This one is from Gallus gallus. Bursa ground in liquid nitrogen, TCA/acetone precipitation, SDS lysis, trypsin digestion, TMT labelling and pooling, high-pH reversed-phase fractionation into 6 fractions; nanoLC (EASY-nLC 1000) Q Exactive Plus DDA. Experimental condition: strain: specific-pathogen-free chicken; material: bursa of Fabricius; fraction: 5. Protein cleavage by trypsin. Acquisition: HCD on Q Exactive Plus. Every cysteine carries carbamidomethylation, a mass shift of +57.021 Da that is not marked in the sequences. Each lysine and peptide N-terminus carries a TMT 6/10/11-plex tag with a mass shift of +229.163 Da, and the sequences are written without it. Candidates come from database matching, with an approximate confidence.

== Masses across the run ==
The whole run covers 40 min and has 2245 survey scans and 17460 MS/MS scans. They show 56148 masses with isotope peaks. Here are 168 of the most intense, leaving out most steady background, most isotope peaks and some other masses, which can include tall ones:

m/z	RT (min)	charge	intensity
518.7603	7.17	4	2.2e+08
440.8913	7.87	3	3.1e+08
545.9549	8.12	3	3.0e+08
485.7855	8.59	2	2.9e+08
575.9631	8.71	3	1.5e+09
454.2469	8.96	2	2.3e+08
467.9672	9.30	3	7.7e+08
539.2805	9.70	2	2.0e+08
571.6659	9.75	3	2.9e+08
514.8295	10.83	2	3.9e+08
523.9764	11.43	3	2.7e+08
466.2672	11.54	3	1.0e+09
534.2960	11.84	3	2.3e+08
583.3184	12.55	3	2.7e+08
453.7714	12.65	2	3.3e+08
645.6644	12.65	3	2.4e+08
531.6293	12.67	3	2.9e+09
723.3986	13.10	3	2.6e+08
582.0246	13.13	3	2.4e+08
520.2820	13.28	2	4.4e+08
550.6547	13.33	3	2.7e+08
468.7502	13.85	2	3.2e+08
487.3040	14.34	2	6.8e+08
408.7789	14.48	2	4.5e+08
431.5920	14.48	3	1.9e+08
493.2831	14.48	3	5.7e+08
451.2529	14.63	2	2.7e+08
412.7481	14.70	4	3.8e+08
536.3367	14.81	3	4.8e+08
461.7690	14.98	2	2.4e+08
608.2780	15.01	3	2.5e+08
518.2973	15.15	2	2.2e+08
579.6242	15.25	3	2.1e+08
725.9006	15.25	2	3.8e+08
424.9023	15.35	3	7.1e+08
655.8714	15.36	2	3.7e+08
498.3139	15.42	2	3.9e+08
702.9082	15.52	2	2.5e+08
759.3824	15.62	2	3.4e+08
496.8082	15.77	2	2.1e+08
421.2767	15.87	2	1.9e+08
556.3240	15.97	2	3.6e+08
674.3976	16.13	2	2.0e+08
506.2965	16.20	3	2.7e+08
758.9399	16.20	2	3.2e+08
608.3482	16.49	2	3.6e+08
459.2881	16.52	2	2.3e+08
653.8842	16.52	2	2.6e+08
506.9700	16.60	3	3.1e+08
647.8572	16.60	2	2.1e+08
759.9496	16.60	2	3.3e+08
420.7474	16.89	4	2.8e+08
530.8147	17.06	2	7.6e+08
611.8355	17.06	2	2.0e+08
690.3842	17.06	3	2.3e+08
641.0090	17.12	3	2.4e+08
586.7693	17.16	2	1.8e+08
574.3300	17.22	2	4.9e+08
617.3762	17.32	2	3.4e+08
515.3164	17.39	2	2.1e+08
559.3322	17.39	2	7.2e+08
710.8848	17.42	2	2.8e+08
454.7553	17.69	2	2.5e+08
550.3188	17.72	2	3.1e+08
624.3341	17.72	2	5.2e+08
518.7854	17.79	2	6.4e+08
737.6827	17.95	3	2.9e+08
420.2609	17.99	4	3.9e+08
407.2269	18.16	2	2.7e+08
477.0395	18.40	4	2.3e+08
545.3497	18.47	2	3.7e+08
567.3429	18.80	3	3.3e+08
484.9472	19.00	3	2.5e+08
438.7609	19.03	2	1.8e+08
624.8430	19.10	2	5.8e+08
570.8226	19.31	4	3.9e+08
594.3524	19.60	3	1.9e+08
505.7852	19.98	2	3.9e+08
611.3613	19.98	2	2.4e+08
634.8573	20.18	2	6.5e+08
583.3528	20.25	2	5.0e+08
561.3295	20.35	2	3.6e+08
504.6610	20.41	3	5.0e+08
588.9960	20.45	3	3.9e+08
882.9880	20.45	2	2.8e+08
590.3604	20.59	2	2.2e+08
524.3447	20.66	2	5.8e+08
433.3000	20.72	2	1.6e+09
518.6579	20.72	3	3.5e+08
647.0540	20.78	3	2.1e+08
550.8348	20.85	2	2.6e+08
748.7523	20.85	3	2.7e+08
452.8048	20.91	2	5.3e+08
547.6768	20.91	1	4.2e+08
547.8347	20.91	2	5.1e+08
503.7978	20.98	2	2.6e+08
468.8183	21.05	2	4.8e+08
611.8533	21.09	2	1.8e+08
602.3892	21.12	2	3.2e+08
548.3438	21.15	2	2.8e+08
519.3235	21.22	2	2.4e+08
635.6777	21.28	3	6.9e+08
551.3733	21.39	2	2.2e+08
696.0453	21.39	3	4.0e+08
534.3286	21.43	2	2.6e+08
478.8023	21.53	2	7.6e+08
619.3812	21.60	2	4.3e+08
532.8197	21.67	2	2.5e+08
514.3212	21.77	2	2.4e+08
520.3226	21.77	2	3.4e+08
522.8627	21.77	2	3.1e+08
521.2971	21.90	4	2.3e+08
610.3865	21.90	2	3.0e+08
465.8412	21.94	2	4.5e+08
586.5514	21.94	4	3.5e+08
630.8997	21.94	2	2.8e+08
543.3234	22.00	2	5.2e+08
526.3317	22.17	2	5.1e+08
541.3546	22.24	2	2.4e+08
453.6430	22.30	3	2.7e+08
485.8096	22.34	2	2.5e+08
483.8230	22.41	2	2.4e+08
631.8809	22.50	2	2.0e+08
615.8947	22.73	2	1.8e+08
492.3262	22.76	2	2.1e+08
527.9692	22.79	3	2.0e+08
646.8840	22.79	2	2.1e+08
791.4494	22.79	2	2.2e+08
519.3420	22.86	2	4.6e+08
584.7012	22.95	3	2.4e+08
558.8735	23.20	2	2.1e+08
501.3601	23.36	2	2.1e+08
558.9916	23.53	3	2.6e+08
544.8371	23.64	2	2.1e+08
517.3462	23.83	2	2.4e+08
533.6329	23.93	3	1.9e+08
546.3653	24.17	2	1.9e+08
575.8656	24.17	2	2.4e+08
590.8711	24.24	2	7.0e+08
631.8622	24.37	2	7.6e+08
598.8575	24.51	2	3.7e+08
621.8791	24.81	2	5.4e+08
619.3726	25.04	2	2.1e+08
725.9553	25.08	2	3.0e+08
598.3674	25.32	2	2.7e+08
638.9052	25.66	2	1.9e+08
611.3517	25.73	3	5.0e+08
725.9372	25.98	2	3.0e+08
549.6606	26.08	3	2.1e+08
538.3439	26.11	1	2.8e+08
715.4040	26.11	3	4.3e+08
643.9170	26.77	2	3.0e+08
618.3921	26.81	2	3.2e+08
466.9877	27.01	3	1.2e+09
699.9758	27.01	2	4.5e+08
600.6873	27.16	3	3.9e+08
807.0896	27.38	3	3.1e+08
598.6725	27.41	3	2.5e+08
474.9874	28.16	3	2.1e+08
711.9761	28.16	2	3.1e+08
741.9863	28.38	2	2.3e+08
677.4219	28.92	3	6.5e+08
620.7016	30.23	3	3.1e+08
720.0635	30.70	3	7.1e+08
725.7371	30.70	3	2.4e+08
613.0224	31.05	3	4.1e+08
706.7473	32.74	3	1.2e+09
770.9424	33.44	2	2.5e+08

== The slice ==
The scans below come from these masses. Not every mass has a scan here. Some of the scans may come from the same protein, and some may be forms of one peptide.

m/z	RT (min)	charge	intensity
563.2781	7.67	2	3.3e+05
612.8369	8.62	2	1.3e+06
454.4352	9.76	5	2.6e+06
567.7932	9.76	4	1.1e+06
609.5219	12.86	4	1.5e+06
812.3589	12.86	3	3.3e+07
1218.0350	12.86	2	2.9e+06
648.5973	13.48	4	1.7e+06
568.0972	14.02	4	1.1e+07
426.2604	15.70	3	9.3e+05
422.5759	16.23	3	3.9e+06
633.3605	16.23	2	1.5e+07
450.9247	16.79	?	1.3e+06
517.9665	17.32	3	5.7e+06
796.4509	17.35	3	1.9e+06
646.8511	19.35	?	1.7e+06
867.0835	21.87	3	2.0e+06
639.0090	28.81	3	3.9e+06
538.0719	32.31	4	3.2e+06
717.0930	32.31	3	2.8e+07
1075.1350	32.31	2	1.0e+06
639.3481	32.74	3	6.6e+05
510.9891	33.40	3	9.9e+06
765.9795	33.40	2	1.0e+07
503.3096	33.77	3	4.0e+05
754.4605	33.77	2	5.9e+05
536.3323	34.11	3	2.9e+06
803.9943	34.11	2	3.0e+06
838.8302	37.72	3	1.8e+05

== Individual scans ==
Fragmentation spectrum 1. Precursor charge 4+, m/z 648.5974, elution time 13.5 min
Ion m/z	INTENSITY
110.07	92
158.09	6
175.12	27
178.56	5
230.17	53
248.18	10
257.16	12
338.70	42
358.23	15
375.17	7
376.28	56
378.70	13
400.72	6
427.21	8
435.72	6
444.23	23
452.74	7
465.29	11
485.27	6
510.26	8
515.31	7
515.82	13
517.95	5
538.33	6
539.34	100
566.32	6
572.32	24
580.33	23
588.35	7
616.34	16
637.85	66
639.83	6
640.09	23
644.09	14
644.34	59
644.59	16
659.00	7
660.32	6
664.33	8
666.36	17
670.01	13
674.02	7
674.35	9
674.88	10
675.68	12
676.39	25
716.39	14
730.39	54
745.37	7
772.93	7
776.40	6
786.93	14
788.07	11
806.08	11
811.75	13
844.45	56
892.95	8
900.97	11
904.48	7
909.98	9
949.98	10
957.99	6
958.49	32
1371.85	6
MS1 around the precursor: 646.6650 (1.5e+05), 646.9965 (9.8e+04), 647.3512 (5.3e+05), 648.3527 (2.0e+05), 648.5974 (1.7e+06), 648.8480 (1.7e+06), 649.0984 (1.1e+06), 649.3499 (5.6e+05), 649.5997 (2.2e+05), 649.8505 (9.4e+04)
Peptide matches: {"QVDKTEDGQLDNNHYK": "99%"}
Protein: DNA excision repair protein ERCC-6 (ERCC6, A0A8V0ZFC4)
Identified fragments:
539.34	y2
110.07	Imm-H
637.85	b7++
644.34	precursor-NH3++++
376.28	y1
844.45	b11++
730.39	b9++
230.17	cleaved tag
338.70	y3++
958.49	b13++
676.39	y3
572.32	b3
580.33	b6++
444.23	y5-NH3++
666.36	b8++
644.59	precursor-NH3++++ 13C
358.23	b1
644.09	precursor-H2O++++
786.93	b10++
515.82	b5++
465.29	b4++
949.98	b13-NH3++
674.35	y13+++ 13C
510.26	y6++
892.95	b12-NH3++
588.35	internal-KTE
452.74	y5++
904.48	y5
674.02	y13+++

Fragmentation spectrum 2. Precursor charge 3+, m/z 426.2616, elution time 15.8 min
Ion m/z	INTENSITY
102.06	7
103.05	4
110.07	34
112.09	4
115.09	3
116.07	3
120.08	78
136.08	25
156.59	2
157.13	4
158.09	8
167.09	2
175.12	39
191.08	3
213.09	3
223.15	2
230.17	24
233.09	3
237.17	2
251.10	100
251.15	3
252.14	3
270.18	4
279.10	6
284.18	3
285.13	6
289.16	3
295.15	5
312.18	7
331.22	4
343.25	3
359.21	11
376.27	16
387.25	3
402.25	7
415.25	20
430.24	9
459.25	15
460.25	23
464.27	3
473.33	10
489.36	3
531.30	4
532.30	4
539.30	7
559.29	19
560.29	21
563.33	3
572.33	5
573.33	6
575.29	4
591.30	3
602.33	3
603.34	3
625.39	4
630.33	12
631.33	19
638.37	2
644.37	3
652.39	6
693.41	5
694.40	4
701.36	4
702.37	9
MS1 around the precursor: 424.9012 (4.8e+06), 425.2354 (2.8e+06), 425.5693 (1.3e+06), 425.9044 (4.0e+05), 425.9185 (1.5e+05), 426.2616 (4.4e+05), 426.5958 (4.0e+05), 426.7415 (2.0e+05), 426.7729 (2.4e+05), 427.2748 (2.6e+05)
Peptide matches: {"GQPLLHINR": "99%"}
Protein: DNA excision repair protein ERCC-6 (ERCC6, A0A8V0ZFC4)
Identified fragments:
175.12	y1
110.07	Imm-H
230.17	cleaved tag
415.25	b2
158.09	y1-NH3
539.30	y4
652.39	y5
625.39	b4
112.09	Imm-R-NH3
289.16	y2
387.25	a2
Probable co-eluting peptide: EAEAAIFHR [z=3] - y2 312.18, y3 459.25, b3 559.29, y4 572.33, b4 630.33, b5 701.36

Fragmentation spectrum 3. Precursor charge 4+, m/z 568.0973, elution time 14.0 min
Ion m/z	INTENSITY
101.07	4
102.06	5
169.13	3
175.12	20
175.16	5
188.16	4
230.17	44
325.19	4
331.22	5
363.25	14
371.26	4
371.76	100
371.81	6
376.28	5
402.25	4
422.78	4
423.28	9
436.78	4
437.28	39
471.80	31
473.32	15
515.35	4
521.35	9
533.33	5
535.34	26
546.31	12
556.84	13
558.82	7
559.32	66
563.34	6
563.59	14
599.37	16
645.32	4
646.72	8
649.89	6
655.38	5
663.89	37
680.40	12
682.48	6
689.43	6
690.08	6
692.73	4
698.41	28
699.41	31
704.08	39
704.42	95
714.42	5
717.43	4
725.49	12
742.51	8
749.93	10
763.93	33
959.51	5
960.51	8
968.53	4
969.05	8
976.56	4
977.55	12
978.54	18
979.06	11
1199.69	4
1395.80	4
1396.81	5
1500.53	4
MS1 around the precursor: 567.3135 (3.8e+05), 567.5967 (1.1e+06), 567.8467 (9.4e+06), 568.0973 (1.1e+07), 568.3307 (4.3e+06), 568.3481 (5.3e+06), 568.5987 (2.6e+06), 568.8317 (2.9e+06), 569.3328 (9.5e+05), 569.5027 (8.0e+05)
Peptide matches: {"TANKPVQEAEPLKR selected as M+1": "99%"}
Protein: MYB binding protein 1a (MYBBP1A, A0A8V1AI99)
Identified fragments:
371.76	y4++
230.17	cleaved tag
437.28	b4++
663.89	b8++
763.93	b10++
471.80	y6++
699.41	b9++
698.41	y10++
535.34	b6++
175.12	y1
599.37	b7++
363.25	y4-NH3++
563.59	precursor-NH3++++
725.49	y4-NH3
742.51	y4
646.72	y13+++
563.34	precursor-H2O++++
331.22	b1
102.06	Imm-E
655.38	b8-NH3++
1396.81	y10 13C
1395.80	y10
515.35	y2-NH3
101.07	Imm-Q
325.19	internal-PVQ
402.25	b2
1199.69	y8

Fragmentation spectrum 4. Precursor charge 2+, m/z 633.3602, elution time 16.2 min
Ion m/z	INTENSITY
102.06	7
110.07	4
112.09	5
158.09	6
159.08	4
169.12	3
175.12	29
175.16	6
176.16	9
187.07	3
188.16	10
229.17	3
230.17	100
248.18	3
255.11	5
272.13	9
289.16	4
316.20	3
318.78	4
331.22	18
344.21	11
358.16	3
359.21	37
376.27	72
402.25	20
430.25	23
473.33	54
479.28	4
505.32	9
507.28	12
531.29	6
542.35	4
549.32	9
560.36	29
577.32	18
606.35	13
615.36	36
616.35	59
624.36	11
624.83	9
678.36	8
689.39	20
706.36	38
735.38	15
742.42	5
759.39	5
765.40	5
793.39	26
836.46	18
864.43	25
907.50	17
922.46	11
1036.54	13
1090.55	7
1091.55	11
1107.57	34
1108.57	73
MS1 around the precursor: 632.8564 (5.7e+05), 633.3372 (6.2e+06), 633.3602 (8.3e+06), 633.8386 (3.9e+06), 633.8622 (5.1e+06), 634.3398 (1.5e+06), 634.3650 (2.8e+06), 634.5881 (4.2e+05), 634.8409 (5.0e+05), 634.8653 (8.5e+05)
Peptide matches: {"EAFESPK": "99%"}
Protein: UDP-glucose ceramide glucosyltransferase-like 1 (UGGT1, A0A8V1A016)
Identified fragments:
230.17	cleaved tag
376.27	y1
473.33	y2
706.36	b4
359.21	b1
560.36	y3
793.39	b5
430.25	b2
689.39	y4
331.22	a1
577.32	b3
836.46	y5
907.50	y6
624.36	precursor-H2O++
549.32	a3
678.36	a4
102.06	Imm-E
542.35	y3-H2O

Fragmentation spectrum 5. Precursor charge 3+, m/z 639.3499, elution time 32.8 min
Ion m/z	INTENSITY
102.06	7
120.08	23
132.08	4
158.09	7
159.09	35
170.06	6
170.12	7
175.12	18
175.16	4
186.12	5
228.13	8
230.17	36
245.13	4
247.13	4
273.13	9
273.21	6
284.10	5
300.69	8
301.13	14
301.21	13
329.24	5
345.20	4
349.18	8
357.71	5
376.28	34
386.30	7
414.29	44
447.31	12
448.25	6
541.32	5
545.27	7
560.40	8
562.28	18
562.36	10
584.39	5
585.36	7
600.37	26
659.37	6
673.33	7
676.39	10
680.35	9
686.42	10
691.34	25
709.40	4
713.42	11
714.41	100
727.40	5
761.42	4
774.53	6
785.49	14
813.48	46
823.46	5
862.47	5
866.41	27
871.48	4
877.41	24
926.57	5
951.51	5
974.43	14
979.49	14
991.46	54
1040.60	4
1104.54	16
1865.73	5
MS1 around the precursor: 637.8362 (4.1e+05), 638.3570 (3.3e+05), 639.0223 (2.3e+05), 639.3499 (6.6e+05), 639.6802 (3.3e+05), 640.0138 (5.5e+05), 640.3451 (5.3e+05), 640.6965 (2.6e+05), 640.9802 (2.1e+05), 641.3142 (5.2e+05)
Peptide matches: {"DYTAEGLIFNWK selected as M+1": "99%"}
Protein: Myotubularin related protein 14 (MTMR14, F1P4J6)
Identified fragments:
230.17	cleaved tag
159.09	Imm-W
376.28	y1
866.41	b6
120.08	Imm-F
979.49	b7
676.39	y3
562.36	y2
680.35	b4
102.06	Imm-E
659.37	y3-NH3
823.46	y4
951.51	a7
345.20	b1

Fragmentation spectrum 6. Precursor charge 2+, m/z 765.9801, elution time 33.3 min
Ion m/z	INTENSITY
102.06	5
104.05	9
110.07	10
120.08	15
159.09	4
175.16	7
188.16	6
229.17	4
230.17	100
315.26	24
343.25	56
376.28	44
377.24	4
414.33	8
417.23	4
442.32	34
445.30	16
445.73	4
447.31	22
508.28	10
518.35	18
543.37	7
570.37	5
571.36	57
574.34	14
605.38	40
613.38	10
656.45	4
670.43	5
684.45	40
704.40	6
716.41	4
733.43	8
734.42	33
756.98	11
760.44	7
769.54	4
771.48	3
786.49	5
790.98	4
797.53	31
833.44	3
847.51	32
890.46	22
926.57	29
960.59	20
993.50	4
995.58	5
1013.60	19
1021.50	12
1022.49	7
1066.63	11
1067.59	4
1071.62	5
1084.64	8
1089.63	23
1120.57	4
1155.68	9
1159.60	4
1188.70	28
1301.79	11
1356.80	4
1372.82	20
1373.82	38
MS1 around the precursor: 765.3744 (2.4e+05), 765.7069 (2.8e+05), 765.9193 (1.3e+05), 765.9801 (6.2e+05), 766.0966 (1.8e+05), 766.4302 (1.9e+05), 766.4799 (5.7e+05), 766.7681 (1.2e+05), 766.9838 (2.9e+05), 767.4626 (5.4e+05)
Peptide matches: {"LVELLESAAK": "99%"}
Protein: MYB binding protein 1a (MYBBP1A, A0A8V1AI99)
Identified fragments:
230.17	cleaved tag
571.36	b3
343.25	b1
376.28	y1
605.38	y4
684.45	b4
442.32	b2
734.42	y5
847.51	y6
797.53	b5
926.57	b6
1188.70	y9
315.26	a1
1089.63	y8
447.31	y2
960.59	y7
1013.60	b7
518.35	y3
1066.63	b8-H2O
756.98	precursor-H2O++
1155.68	b9
414.33	a2
1084.64	b8
543.37	a3
102.06	Imm-E
1071.62	y8-H2O
769.54	a5
656.45	a4
716.41	y5-H2O

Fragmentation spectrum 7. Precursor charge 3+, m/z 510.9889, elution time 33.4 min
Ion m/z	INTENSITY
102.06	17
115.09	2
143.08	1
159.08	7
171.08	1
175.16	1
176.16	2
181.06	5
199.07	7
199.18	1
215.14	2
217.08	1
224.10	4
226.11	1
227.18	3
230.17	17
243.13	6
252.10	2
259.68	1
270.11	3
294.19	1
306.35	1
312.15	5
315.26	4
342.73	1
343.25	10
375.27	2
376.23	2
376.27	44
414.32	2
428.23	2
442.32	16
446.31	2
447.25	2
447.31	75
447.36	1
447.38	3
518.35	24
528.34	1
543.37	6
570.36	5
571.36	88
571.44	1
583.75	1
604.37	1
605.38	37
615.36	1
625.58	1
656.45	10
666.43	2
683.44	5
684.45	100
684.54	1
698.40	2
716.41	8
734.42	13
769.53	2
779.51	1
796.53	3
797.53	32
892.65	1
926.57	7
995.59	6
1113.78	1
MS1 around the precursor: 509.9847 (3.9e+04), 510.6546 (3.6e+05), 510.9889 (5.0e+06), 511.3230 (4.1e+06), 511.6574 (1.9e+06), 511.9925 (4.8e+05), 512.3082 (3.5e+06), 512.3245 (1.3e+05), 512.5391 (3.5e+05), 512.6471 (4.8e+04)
The same neutral mass as scan 6, at another charge and at about the same time. Recurring here: scan 6's b4, b5, b6, y1, y2, y3, y4 and y5.
Peptide matches: {"LVELLESAAK": "99%"}
Protein: MYB binding protein 1a (MYBBP1A, A0A8V1AI99)
Identified fragments:
684.45	b4
571.36	b3
447.31	y2
376.27	y1
605.38	y4
797.53	b5
518.35	y3
230.17	cleaved tag
102.06	Imm-E
442.32	b2
734.42	y5
343.25	b1
656.45	a4
716.41	y5-H2O
199.07	internal-ES-H2O
926.57	b6
159.08	internal-SA
543.37	a3
995.59	b7-H2O
243.13	internal-EL
315.26	a1
227.18	internal-LL
215.14	internal-EL-CO
666.43	b4-H2O
769.53	a5
414.32	a2
115.09	internal-AA-CO
779.51	b5-H2O
143.08	internal-AA
217.08	internal-ES
199.18	internal-LL-CO
259.68	y3++
294.19	y4-H2O++

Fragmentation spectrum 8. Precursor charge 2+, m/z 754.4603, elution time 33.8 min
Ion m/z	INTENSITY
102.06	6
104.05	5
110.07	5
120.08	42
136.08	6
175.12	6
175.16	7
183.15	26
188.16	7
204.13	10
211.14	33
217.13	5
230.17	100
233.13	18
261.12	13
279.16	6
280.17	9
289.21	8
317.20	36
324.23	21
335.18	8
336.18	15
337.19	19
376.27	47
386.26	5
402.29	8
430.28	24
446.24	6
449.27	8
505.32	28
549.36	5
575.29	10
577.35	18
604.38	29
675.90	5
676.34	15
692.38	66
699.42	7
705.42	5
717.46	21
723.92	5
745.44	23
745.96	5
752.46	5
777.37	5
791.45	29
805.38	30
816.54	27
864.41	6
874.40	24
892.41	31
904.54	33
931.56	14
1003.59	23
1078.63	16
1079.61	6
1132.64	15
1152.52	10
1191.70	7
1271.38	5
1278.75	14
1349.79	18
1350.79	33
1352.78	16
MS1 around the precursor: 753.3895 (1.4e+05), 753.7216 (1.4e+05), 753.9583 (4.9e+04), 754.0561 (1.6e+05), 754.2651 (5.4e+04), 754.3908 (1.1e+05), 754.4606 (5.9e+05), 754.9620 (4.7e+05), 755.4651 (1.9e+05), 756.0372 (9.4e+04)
Peptide matches: {"SLFDVLVEK": "99%"}
Protein: non-specific serine/threonine protein kinase (SRPK2, A0A8V0Y5U1)
Identified fragments:
230.17	cleaved tag
692.38	b4
376.27	y1
120.08	Imm-F
317.20	b1
904.54	b6
791.45	b5
604.38	y3
505.32	y2
816.54	y5
430.28	b2
1003.59	b7
745.44	precursor-H2O++
717.46	y4
577.35	b3
1078.63	y7
1132.64	b8
931.56	y6
402.29	a2
289.21	a1
1191.70	y8
102.06	Imm-E
549.36	a3
745.96	precursor-NH3++

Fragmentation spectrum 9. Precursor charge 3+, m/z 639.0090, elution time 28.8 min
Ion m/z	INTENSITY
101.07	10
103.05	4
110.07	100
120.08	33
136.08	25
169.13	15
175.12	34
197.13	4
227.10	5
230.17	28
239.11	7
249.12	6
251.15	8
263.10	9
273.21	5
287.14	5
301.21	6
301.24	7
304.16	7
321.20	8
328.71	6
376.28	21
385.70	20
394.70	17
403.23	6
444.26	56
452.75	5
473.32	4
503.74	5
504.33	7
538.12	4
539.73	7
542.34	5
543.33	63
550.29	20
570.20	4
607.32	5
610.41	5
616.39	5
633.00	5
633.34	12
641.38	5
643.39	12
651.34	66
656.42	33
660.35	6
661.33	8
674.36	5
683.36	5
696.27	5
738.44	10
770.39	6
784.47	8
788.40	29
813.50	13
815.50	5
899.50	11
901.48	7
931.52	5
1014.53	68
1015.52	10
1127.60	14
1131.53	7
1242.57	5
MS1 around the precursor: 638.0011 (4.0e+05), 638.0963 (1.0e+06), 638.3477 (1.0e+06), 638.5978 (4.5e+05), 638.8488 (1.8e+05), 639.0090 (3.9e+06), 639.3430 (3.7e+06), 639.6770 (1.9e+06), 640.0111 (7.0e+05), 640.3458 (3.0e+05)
Peptide matches: {"VDVLQDDLHTFVER": "99%"}
Protein: MYB binding protein 1a (MYBBP1A, A0A8V1AI99)
Identified fragments:
110.07	Imm-H
1014.53	b7
651.34	y5
543.33	b3
444.26	b2
175.12	y1
120.08	Imm-F
656.42	b4
788.40	y6
230.17	cleaved tag
550.29	y4
385.70	y6-H2O++
394.70	y6++
1127.60	b8
633.34	precursor-NH3+++
899.50	b6
101.07	Imm-Q
784.47	b5
251.15	internal-LH
239.11	internal-HT
301.24	a1
1131.53	y9
901.48	y7
304.16	y2
249.12	internal-TF
770.39	y6-H2O
403.23	y3
683.36	b10++
674.36	b10-H2O++
633.00	precursor-H2O+++
1242.57	y10-NH3
287.14	y2-NH3

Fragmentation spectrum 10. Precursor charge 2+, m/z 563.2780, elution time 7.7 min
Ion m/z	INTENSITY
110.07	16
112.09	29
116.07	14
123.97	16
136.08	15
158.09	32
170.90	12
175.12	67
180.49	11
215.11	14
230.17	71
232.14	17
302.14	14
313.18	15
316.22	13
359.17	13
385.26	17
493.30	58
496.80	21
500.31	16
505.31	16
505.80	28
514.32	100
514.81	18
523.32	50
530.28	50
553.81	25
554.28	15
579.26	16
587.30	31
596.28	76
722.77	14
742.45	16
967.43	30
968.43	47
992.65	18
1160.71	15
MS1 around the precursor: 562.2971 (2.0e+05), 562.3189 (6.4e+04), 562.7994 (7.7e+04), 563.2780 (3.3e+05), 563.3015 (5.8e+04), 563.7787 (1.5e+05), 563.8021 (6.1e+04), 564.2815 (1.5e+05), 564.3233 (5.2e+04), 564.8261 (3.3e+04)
Peptide matches: {"GGADGYGSGR": "90%"}
Protein: Heterogeneous nuclear ribonucleoprotein A2/B1 (HNRNPA2B1, Q5ZME1)
Identified fragments:
596.28	y6
230.17	cleaved tag
175.12	y1
530.28	b4
158.09	y1-NH3
587.30	b5
112.09	Imm-R-NH3
232.14	y2
579.26	y6-NH3
136.08	Imm-Y
215.11	y2-NH3
359.17	y4-NH3
316.22	a2

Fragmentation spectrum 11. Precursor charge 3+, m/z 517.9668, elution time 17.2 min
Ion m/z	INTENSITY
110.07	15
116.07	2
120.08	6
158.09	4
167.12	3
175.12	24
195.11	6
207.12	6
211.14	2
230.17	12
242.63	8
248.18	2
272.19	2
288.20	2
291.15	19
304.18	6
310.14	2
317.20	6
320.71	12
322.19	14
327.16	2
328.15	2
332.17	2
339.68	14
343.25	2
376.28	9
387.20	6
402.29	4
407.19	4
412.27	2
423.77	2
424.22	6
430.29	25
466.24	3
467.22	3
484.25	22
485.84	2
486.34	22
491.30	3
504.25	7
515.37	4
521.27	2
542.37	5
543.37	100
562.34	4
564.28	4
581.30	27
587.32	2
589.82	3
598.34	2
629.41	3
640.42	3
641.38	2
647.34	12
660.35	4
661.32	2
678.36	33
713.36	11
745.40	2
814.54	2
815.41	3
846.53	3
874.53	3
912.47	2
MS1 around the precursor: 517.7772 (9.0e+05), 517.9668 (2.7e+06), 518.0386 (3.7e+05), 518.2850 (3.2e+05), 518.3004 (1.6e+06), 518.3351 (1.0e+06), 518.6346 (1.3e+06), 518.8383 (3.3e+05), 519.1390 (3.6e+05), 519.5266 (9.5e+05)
Peptide matches: {"SILPPHPPPPDR": "99%"}
Protein: Flavin containing dimethylaniline monoxygenase 4 (PRRC2C, A0A8V0YP40)
Identified fragments:
543.37	b3
678.36	y6
581.30	y5
430.29	b2
175.12	y1
484.25	y4
291.15	y5++
110.07	Imm-H
339.68	y6++
230.17	cleaved tag
242.63	y4++
504.25	internal-PPPPD
317.20	b1
387.20	y3
195.11	internal-PP
158.09	y1-NH3
564.28	y5-NH3
402.29	a2
660.35	y6-H2O
515.37	a3
407.19	internal-PPPD
467.22	y4-NH3
874.53	b6
167.12	internal-PP-CO
640.42	b4
466.24	y4-H2O
815.41	y7
912.47	y8
412.27	b2-H2O
310.14	internal-PPD
332.17	internal-PPH
211.14	internal-LP
661.32	y6-NH3

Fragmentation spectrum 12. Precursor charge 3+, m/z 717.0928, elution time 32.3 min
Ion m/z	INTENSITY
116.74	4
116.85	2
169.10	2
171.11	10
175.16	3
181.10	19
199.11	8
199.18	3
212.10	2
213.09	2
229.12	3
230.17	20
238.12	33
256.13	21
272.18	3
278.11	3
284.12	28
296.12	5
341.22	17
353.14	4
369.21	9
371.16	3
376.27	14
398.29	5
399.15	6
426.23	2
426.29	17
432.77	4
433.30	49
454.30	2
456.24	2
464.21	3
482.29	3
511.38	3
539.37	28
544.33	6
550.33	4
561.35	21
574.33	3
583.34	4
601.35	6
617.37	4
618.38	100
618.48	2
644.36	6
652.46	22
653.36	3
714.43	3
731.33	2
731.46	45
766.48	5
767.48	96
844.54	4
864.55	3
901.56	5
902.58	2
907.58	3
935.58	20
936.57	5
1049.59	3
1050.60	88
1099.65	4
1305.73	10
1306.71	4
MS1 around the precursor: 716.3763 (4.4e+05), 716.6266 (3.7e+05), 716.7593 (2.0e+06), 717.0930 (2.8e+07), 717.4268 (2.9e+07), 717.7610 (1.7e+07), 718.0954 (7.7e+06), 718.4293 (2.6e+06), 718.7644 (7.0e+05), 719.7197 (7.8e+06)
Peptide matches: {"PVILDPADPTGILGQGK": "99%"}
Protein: 2'-5' oligoadenylate synthase (OASL, A0A8V1A4X0)
Identified fragments:
618.38	y4
767.48	b5
1050.60	b8
433.30	y2
731.46	y5
238.12	internal-PTG-H2O
539.37	b3
284.12	internal-DPA
652.46	b4
561.35	y3
256.13	internal-PTG
935.58	b7
230.17	cleaved tag
181.10	internal-PT-H2O
426.29	b2
341.22	internal-GILG
376.27	y1
171.11	internal-GI
1305.73	b11
369.21	internal-PTGI
199.11	internal-PT
399.15	internal-DPAD
601.35	y4-NH3
544.33	y3-NH3
398.29	a2
901.56	y7
844.54	y6
550.33	y9++
371.16	internal-DPTG
482.29	internal-PTGIL
511.38	a3
229.12	internal-LD
907.58	a7
864.55	b6
714.43	y5-NH3
169.10	internal-PA
213.09	internal-DP

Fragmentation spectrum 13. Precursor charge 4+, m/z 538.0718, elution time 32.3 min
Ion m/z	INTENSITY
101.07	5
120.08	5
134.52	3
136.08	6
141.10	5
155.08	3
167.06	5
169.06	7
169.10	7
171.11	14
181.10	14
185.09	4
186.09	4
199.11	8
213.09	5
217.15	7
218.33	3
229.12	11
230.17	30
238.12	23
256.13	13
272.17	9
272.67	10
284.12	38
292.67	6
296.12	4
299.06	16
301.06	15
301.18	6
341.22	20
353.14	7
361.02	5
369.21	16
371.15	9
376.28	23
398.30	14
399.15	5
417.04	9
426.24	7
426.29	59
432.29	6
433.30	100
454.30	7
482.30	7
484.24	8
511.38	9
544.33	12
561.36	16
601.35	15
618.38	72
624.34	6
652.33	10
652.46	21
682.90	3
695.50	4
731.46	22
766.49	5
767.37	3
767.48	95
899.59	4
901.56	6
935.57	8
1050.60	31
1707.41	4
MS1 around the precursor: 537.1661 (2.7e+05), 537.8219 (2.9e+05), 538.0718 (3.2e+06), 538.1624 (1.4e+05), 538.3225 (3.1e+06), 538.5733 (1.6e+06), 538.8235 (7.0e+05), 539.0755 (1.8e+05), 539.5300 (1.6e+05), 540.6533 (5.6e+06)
Same neutral mass as scan 12, in a different charge state and at about the same time. Shared peaks include that scan's b7, b8, y1, y2, y3, y4, y5 and y7.
Peptide matches: {"PVILDPADPTGILGQGK": "99%"}
Protein: 2'-5' oligoadenylate synthase (OASL, A0A8V1A4X0)
Identified fragments:
433.30	y2
767.48	b5
618.38	y4
426.29	b2
284.12	internal-DPA
1050.60	b8
230.17	cleaved tag
376.28	y1
238.12	internal-PTG-H2O
731.46	y5
652.46	b4
341.22	internal-GILG
561.36	y3
369.21	internal-PTGI
601.35	y4-NH3
171.11	internal-GI
398.30	a2
181.10	internal-PT-H2O
256.13	internal-PTG
544.33	y3-NH3
229.12	internal-LD
272.67	y3-NH3++
371.15	internal-DPTG
511.38	a3
199.11	internal-PT
935.57	b7
482.30	internal-PTGIL
169.10	internal-PA
217.15	y2++
901.56	y7
301.18	y4-NH3++
213.09	internal-DP
399.15	internal-DPAD
141.10	internal-PA-CO
101.07	Imm-Q
185.09	internal-DP-CO
186.09	internal-GQ

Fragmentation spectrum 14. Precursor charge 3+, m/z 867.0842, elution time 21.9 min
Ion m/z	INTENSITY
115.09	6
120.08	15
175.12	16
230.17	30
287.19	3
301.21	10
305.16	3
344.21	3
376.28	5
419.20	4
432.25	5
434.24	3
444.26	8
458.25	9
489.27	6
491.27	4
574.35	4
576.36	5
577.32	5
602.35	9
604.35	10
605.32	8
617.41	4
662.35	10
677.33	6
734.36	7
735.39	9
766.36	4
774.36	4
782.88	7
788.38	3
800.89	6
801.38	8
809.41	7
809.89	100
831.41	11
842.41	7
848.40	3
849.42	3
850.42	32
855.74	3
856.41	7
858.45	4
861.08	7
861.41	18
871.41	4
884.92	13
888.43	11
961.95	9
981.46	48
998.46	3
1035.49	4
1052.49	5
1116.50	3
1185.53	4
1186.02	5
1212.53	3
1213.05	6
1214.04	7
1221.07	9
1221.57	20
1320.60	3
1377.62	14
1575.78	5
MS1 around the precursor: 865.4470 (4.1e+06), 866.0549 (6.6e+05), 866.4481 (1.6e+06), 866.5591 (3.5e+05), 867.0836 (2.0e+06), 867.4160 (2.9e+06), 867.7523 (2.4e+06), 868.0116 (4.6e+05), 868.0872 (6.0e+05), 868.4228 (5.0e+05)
Peptide matches: {"GGNFGFGDAR(me)GGGGNFGPGPGSNFR": "90%"}
Protein: Heterogeneous nuclear ribonucleoprotein A2/B1 (HNRNPA2B1, Q5ZME1)
Identified fragments:
809.89	y17++
981.46	b8
230.17	cleaved tag
861.41	precursor-NH3+++
175.12	y1
120.08	Imm-F
1377.62	y15
884.92	b17++
831.41	y8
888.43	y9
662.35	b5
961.95	b19++
458.25	b3
801.38	y17-NH3++
605.32	b4
861.08	precursor-H2O+++
734.36	y7
809.41	b6
782.88	b15++
856.41	b16++
1213.05	b24++
677.33	y6
800.89	y17-H2O++
1052.49	b9
577.32	a4
1035.49	y10
419.20	y3-NH3
774.36	y16++
871.41	y9-NH3
305.16	y2-NH3
287.19	b1
344.21	b2
1320.60	y14

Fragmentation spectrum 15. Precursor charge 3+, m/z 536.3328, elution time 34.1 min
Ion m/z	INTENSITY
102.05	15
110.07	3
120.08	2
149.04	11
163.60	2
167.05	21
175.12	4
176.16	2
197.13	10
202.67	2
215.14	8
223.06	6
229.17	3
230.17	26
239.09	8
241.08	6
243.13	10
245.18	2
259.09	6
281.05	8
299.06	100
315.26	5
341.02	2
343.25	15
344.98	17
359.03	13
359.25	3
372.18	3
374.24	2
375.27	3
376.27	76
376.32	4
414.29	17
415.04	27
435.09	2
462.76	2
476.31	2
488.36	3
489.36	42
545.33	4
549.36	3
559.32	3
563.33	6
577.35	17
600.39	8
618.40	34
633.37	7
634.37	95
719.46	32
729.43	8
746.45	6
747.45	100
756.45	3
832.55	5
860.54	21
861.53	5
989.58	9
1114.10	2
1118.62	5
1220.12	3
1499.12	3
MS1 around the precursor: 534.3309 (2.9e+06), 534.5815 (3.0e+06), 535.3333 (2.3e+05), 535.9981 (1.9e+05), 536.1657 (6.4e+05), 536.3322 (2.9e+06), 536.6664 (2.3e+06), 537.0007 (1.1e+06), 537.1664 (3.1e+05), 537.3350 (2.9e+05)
Peptide matches: {"LAYGLLEELK": "99%"}
Protein: GCN1 activator of EIF2AK4 (GCN1, A0A8V0ZCN4)
Identified fragments:
747.45	b5
634.37	b4
376.27	y1
489.36	y2
618.40	y3
719.46	a5
230.17	cleaved tag
860.54	b6
414.29	b2
577.35	b3
102.05	Imm-E
343.25	b1
243.13	internal-LE
989.58	b7
729.43	y4-H2O
600.39	y3-H2O
215.14	internal-LE-CO
241.08	internal-EE-H2O
259.09	internal-EE
1118.62	b8
315.26	a1
832.55	a6
359.25	y1-NH3
549.36	a3
372.18	internal-LEE
245.18	y2++

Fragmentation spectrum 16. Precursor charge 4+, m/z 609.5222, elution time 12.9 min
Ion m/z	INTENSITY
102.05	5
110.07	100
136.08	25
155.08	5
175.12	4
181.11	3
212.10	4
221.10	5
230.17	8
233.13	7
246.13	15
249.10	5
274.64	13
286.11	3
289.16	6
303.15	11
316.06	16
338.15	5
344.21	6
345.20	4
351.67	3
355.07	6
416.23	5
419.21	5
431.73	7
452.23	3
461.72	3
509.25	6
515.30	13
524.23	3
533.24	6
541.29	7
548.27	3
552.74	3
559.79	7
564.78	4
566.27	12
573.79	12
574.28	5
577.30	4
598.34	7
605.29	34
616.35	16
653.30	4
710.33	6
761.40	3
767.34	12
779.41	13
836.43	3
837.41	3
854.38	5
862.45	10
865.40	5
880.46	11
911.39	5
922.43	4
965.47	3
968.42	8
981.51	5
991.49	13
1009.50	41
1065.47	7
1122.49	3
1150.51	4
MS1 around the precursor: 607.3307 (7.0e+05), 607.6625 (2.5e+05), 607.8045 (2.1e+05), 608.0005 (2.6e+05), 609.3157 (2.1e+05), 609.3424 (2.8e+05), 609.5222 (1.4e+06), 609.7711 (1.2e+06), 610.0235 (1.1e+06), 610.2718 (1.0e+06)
Peptide matches: {"NM(ox)GGPYGGGNYGPGGSGGSGGYGGR": "99%"}
Protein: Heterogeneous nuclear ribonucleoprotein A2/B1 (HNRNPA2B1, Q5ZME1)
Identified fragments:
605.29	b4
136.08	Imm-Y
566.27	y6
767.34	y9
968.42	y12
230.17	cleaved tag
541.29	b4-CH4SO
1065.47	y13
710.33	y8
344.21	b1
533.24	y13++
289.16	y3
509.25	y5
911.39	y11
854.38	y10
865.40	b6
653.30	y7
1150.51	b10
212.10	internal-GGP
175.12	y1
922.43	b7
577.30	a4
1122.49	y14
548.27	b3
552.74	y14-H2O++
452.23	y4
837.41	a6
524.23	y13-H2O++
286.11	internal-GGGN

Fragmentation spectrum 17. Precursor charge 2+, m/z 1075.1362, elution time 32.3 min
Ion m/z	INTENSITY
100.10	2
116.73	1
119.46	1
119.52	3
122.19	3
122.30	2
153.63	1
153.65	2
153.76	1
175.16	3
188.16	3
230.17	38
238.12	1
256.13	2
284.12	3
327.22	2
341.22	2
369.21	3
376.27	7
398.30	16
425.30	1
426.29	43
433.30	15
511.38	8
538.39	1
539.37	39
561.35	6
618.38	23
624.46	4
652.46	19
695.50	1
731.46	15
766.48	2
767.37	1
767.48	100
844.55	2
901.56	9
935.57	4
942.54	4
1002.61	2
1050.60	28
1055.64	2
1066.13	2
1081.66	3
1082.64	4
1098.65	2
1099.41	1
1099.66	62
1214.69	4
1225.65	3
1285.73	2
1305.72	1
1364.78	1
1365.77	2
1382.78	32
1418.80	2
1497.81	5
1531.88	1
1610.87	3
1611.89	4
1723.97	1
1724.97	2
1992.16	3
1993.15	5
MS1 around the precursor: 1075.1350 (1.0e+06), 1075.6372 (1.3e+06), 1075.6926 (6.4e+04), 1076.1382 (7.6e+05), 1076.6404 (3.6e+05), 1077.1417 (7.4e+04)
Same neutral mass as scan 13, in a different charge state and at about the same time. The peaks in common include scan 13's b7, b8, y1, y2, y3, y4, y5 and y7.
Peptide matches: {"PVILDPADPTGILGQGK": "99%"}
Protein: 2'-5' oligoadenylate synthase (OASL, A0A8V1A4X0)
Identified fragments:
767.48	b5
1099.66	y9
426.29	b2
539.37	b3
230.17	cleaved tag
1382.78	y12
1050.60	b8
618.38	y4
652.46	b4
398.30	a2
731.46	y5
433.30	y2
901.56	y7
511.38	a3
376.27	y1
561.35	y3
1497.81	y13
1214.69	y10
935.57	b7
624.46	a4
1082.64	y9-NH3
1081.66	y9-H2O
284.12	internal-DPA
369.21	internal-PTGI
1002.61	y8
341.22	internal-GILG
1066.13	precursor-H2O++
844.55	y6
1418.80	b12
327.22	b1
1285.73	y11
1724.97	y15 13C
256.13	internal-PTG
1364.78	y12-H2O
238.12	internal-PTG-H2O
1305.72	b11
1723.97	y15
1531.88	b13

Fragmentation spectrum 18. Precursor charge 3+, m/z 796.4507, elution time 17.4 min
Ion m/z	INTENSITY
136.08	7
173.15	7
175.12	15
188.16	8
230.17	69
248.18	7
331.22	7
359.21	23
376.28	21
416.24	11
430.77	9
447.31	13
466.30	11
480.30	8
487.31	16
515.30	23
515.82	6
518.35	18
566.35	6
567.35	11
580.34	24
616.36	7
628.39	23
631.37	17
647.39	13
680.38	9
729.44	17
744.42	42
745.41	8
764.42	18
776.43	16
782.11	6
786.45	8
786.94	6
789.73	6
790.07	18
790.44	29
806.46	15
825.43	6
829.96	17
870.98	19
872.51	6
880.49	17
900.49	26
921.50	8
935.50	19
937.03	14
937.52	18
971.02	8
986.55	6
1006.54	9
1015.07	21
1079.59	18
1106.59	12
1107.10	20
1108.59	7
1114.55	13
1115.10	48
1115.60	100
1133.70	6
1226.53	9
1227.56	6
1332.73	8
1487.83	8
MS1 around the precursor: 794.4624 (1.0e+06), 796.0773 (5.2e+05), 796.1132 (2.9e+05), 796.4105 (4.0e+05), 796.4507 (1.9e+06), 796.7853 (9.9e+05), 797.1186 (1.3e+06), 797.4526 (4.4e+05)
Peptide matches: {"EGVLTGNPEQKEEAAK": "99%"}
Protein: GCN1 activator of EIF2AK4 (GCN1, A0A8V0ZCN4)
Identified fragments:
230.17	cleaved tag
744.42	y9++
790.44	precursor-H2O+++
900.49	b7
359.21	b1
628.39	b4
515.30	b3
1015.07	y15++
376.28	y1
870.98	b12++
935.50	b13++
937.52	y13++ 13C
518.35	y3
829.96	y11++
631.37	y7++
880.49	y12++
729.44	b5
487.31	a3
776.43	y5
806.46	b11++
937.03	y13++
647.39	y4
447.31	y2
567.35	y6++
416.24	b2
1006.54	b15++
971.02	b14++
786.45	b6
1487.83	y9
331.22	a1
1108.59	b9-H2O
1133.70	y6
986.55	y14++

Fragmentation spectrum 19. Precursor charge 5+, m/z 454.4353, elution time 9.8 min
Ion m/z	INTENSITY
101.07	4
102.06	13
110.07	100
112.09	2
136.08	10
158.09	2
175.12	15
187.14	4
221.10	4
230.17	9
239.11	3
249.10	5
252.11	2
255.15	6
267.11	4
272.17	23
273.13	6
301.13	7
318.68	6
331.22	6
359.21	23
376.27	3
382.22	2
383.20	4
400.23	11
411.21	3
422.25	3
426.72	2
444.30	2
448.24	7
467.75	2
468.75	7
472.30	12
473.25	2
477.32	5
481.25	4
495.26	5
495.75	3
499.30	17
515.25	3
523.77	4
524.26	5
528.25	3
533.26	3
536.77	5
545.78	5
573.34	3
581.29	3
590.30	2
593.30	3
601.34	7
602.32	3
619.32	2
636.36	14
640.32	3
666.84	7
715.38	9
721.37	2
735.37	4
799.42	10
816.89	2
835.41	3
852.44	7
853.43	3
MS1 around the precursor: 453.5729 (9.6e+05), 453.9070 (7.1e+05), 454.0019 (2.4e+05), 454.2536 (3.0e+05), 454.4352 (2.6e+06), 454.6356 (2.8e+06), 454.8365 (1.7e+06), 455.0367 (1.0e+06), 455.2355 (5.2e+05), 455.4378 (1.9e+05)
Peptide matches: {"ELENHHTLEHYHVQPR": "99%"}
Protein: 2'-5' oligoadenylate synthase (OASL, A0A8V1A4X0)
Identified fragments:
110.07	Imm-H
359.21	b1
272.17	y2
499.30	y4
175.12	y1
636.36	y5
102.06	Imm-E
472.30	b2
400.23	y3
136.08	Imm-Y
799.42	y6
715.38	b4
230.17	cleaved tag
601.34	b3
666.84	b9++
468.75	y7++
852.44	b5
301.13	internal-HY
331.22	a1
318.68	y5++
273.13	internal-HY-CO
255.15	y2-NH3
545.78	b7++
524.26	y8-H2O++
249.10	internal-EH-H2O
536.77	b7-H2O++
495.26	b6++
735.37	b10++
101.07	Imm-Q
267.11	internal-EH
383.20	y3-NH3
221.10	internal-HT-H2O
239.11	internal-HT
581.29	y9-NH3++
640.32	y10++
533.26	y8++
835.41	b5-NH3
528.25	internal-YHVQ
573.34	a3
602.32	b8++
426.72	b5++
382.22	y3-H2O
444.30	a2
816.89	b11++
112.09	Imm-R-NH3
158.09	y1-NH3
252.11	internal-NH

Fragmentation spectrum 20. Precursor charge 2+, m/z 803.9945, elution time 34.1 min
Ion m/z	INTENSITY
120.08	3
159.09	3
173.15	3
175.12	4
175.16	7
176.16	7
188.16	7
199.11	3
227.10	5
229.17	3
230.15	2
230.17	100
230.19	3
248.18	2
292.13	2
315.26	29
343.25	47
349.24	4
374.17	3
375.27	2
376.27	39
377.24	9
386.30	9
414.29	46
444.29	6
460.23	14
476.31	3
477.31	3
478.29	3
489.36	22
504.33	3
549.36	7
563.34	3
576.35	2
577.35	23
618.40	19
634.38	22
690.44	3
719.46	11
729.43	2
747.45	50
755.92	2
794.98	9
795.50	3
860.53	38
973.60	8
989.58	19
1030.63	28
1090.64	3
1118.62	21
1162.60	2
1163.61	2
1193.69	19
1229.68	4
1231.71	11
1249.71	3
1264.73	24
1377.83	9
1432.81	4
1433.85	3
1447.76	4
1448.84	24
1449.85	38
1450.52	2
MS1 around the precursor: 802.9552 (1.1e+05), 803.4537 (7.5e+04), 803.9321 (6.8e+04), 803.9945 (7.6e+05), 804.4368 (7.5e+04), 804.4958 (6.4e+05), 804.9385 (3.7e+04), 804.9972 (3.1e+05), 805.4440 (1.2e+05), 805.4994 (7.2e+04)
Same neutral mass as scan 15, at another charge and at about the same time. The peaks in common include that scan's b3, b4, b5, b7, b8, y1, y2 and y3.
Peptide matches: {"LAYGLLEELK": "99%"}
Protein: GCN1 activator of EIF2AK4 (GCN1, A0A8V0ZCN4)
Identified fragments:
230.17	cleaved tag
747.45	b5
343.25	b1
414.29	b2
376.27	y1
315.26	a1
1030.63	y7
1264.73	y9
577.35	b3
489.36	y2
634.38	b4
1118.62	b8
989.58	b7
1193.69	y8
618.40	y3
719.46	a5
1231.71	b9
794.98	precursor-H2O++
386.30	a2
973.60	y6
549.36	a3
1090.64	a8
292.13	internal-AYG
729.43	y4-H2O

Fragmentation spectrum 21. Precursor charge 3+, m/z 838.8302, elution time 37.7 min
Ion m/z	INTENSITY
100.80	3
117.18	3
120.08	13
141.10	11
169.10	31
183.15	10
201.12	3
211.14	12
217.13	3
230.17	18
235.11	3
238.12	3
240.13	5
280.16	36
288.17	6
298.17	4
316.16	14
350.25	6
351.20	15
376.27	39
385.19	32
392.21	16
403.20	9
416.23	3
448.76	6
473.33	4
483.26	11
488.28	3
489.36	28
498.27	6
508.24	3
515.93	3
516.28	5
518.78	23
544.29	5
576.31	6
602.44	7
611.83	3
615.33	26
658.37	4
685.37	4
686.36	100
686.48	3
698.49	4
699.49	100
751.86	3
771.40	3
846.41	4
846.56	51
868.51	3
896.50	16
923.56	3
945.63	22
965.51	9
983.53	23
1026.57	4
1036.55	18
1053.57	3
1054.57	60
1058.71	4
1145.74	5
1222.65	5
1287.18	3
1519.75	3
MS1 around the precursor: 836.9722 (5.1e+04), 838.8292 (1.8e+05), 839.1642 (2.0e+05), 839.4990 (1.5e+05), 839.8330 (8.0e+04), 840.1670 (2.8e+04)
Peptide matches: {"GEAGAAPLSAPAFSLVFPLLK": "99%"}
Protein: GCN1 activator of EIF2AK4 (GCN1, A0A8V0ZCN4)
Identified fragments:
699.49	y4
686.36	b6
1054.57	b10
846.56	y5
376.27	y1
280.16	internal-PLS-H2O
169.10	internal-AP
489.36	y2
615.33	b5
983.53	b9
945.63	y6
230.17	cleaved tag
1036.55	b10-H2O
896.50	b8
316.16	internal-PAF
120.08	Imm-F
211.14	internal-PL
141.10	internal-AP-CO
183.15	internal-PL-CO
403.20	internal-PAFS
602.44	y3
350.25	y4++
240.13	internal-AAP
1222.65	b12
1145.74	y8
544.29	b4
516.28	internal-PAFSL
298.17	internal-PLS
658.37	a6
1026.57	a10
1058.71	y7
235.11	internal-FS
201.12	internal-LS

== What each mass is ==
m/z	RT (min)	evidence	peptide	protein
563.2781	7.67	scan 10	GGADGYGSGR	HNRNPA2B1
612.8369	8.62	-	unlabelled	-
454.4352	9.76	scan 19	ELENHHTLEHYHVQPR	OASL
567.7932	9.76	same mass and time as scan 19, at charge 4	ELENHHTLEHYHVQPR	OASL
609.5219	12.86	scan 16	NM(ox)GGPYGGGNYGPGGSGGSGGYGGR	HNRNPA2B1
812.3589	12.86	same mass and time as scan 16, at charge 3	NM(ox)GGPYGGGNYGPGGSGGSGGYGGR	HNRNPA2B1
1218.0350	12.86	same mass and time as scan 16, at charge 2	NM(ox)GGPYGGGNYGPGGSGGSGGYGGR	HNRNPA2B1
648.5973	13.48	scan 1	QVDKTEDGQLDNNHYK	ERCC6
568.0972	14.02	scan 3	TANKPVQEAEPLKR selected as M+1	MYBBP1A
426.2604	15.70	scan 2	GQPLLHINR	ERCC6
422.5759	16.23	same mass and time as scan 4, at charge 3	EAFESPK	UGGT1
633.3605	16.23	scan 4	EAFESPK	UGGT1
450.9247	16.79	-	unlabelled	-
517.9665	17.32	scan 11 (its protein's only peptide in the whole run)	SILPPHPPPPDR	PRRC2C (rests on one peptide)
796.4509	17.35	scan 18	EGVLTGNPEQKEEAAK	GCN1
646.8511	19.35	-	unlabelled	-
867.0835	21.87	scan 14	GGNFGFGDAR(me)GGGGNFGPGPGSNFR	HNRNPA2B1
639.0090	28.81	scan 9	VDVLQDDLHTFVER	MYBBP1A
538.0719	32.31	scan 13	PVILDPADPTGILGQGK	OASL
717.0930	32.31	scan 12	PVILDPADPTGILGQGK	OASL
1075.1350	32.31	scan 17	PVILDPADPTGILGQGK	OASL
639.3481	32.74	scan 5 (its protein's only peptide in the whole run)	DYTAEGLIFNWK selected as M+1	MTMR14 (rests on one peptide)
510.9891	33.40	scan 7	LVELLESAAK	MYBBP1A
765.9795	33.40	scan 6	LVELLESAAK	MYBBP1A
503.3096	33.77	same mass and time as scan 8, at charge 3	SLFDVLVEK	SRPK2
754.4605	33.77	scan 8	SLFDVLVEK	SRPK2
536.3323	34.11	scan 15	LAYGLLEELK	GCN1
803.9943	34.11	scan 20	LAYGLLEELK	GCN1
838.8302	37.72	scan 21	GEAGAAPLSAPAFSLVFPLLK	GCN1

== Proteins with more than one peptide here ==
- Scans 1 and 2: 2 peptides of DNA excision repair protein ERCC-6 (ERCC6, A0A8V0ZFC4). These scans cover residues 72-80 and 1171-1186 of its 1496 residues.
- Scans 3, 6, 7 and 9: 3 peptides of MYB binding protein 1a (MYBBP1A, A0A8V1AI99). These scans cover residues 249-258, 900-913 and 1157-1170 of its 1317 residues.
- Scans 10, 14 and 16: 3 peptides of Heterogeneous nuclear ribonucleoprotein A2/B1 (HNRNPA2B1, Q5ZME1). These scans cover residues 200-234 and 322-346 of its 349 residues.
- Scans 12, 13, 17 and 19: 2 peptides of 2'-5' oligoadenylate synthase (OASL, A0A8V1A4X0). These scans cover residues 301-317 and 478-493 of its 516 residues.
- Scans 15, 18, 20 and 21: 3 peptides of GCN1 activator of EIF2AK4 (GCN1, A0A8V0ZCN4). These scans cover residues 600-609, 966-986 and 2270-2285 of its 2670 residues.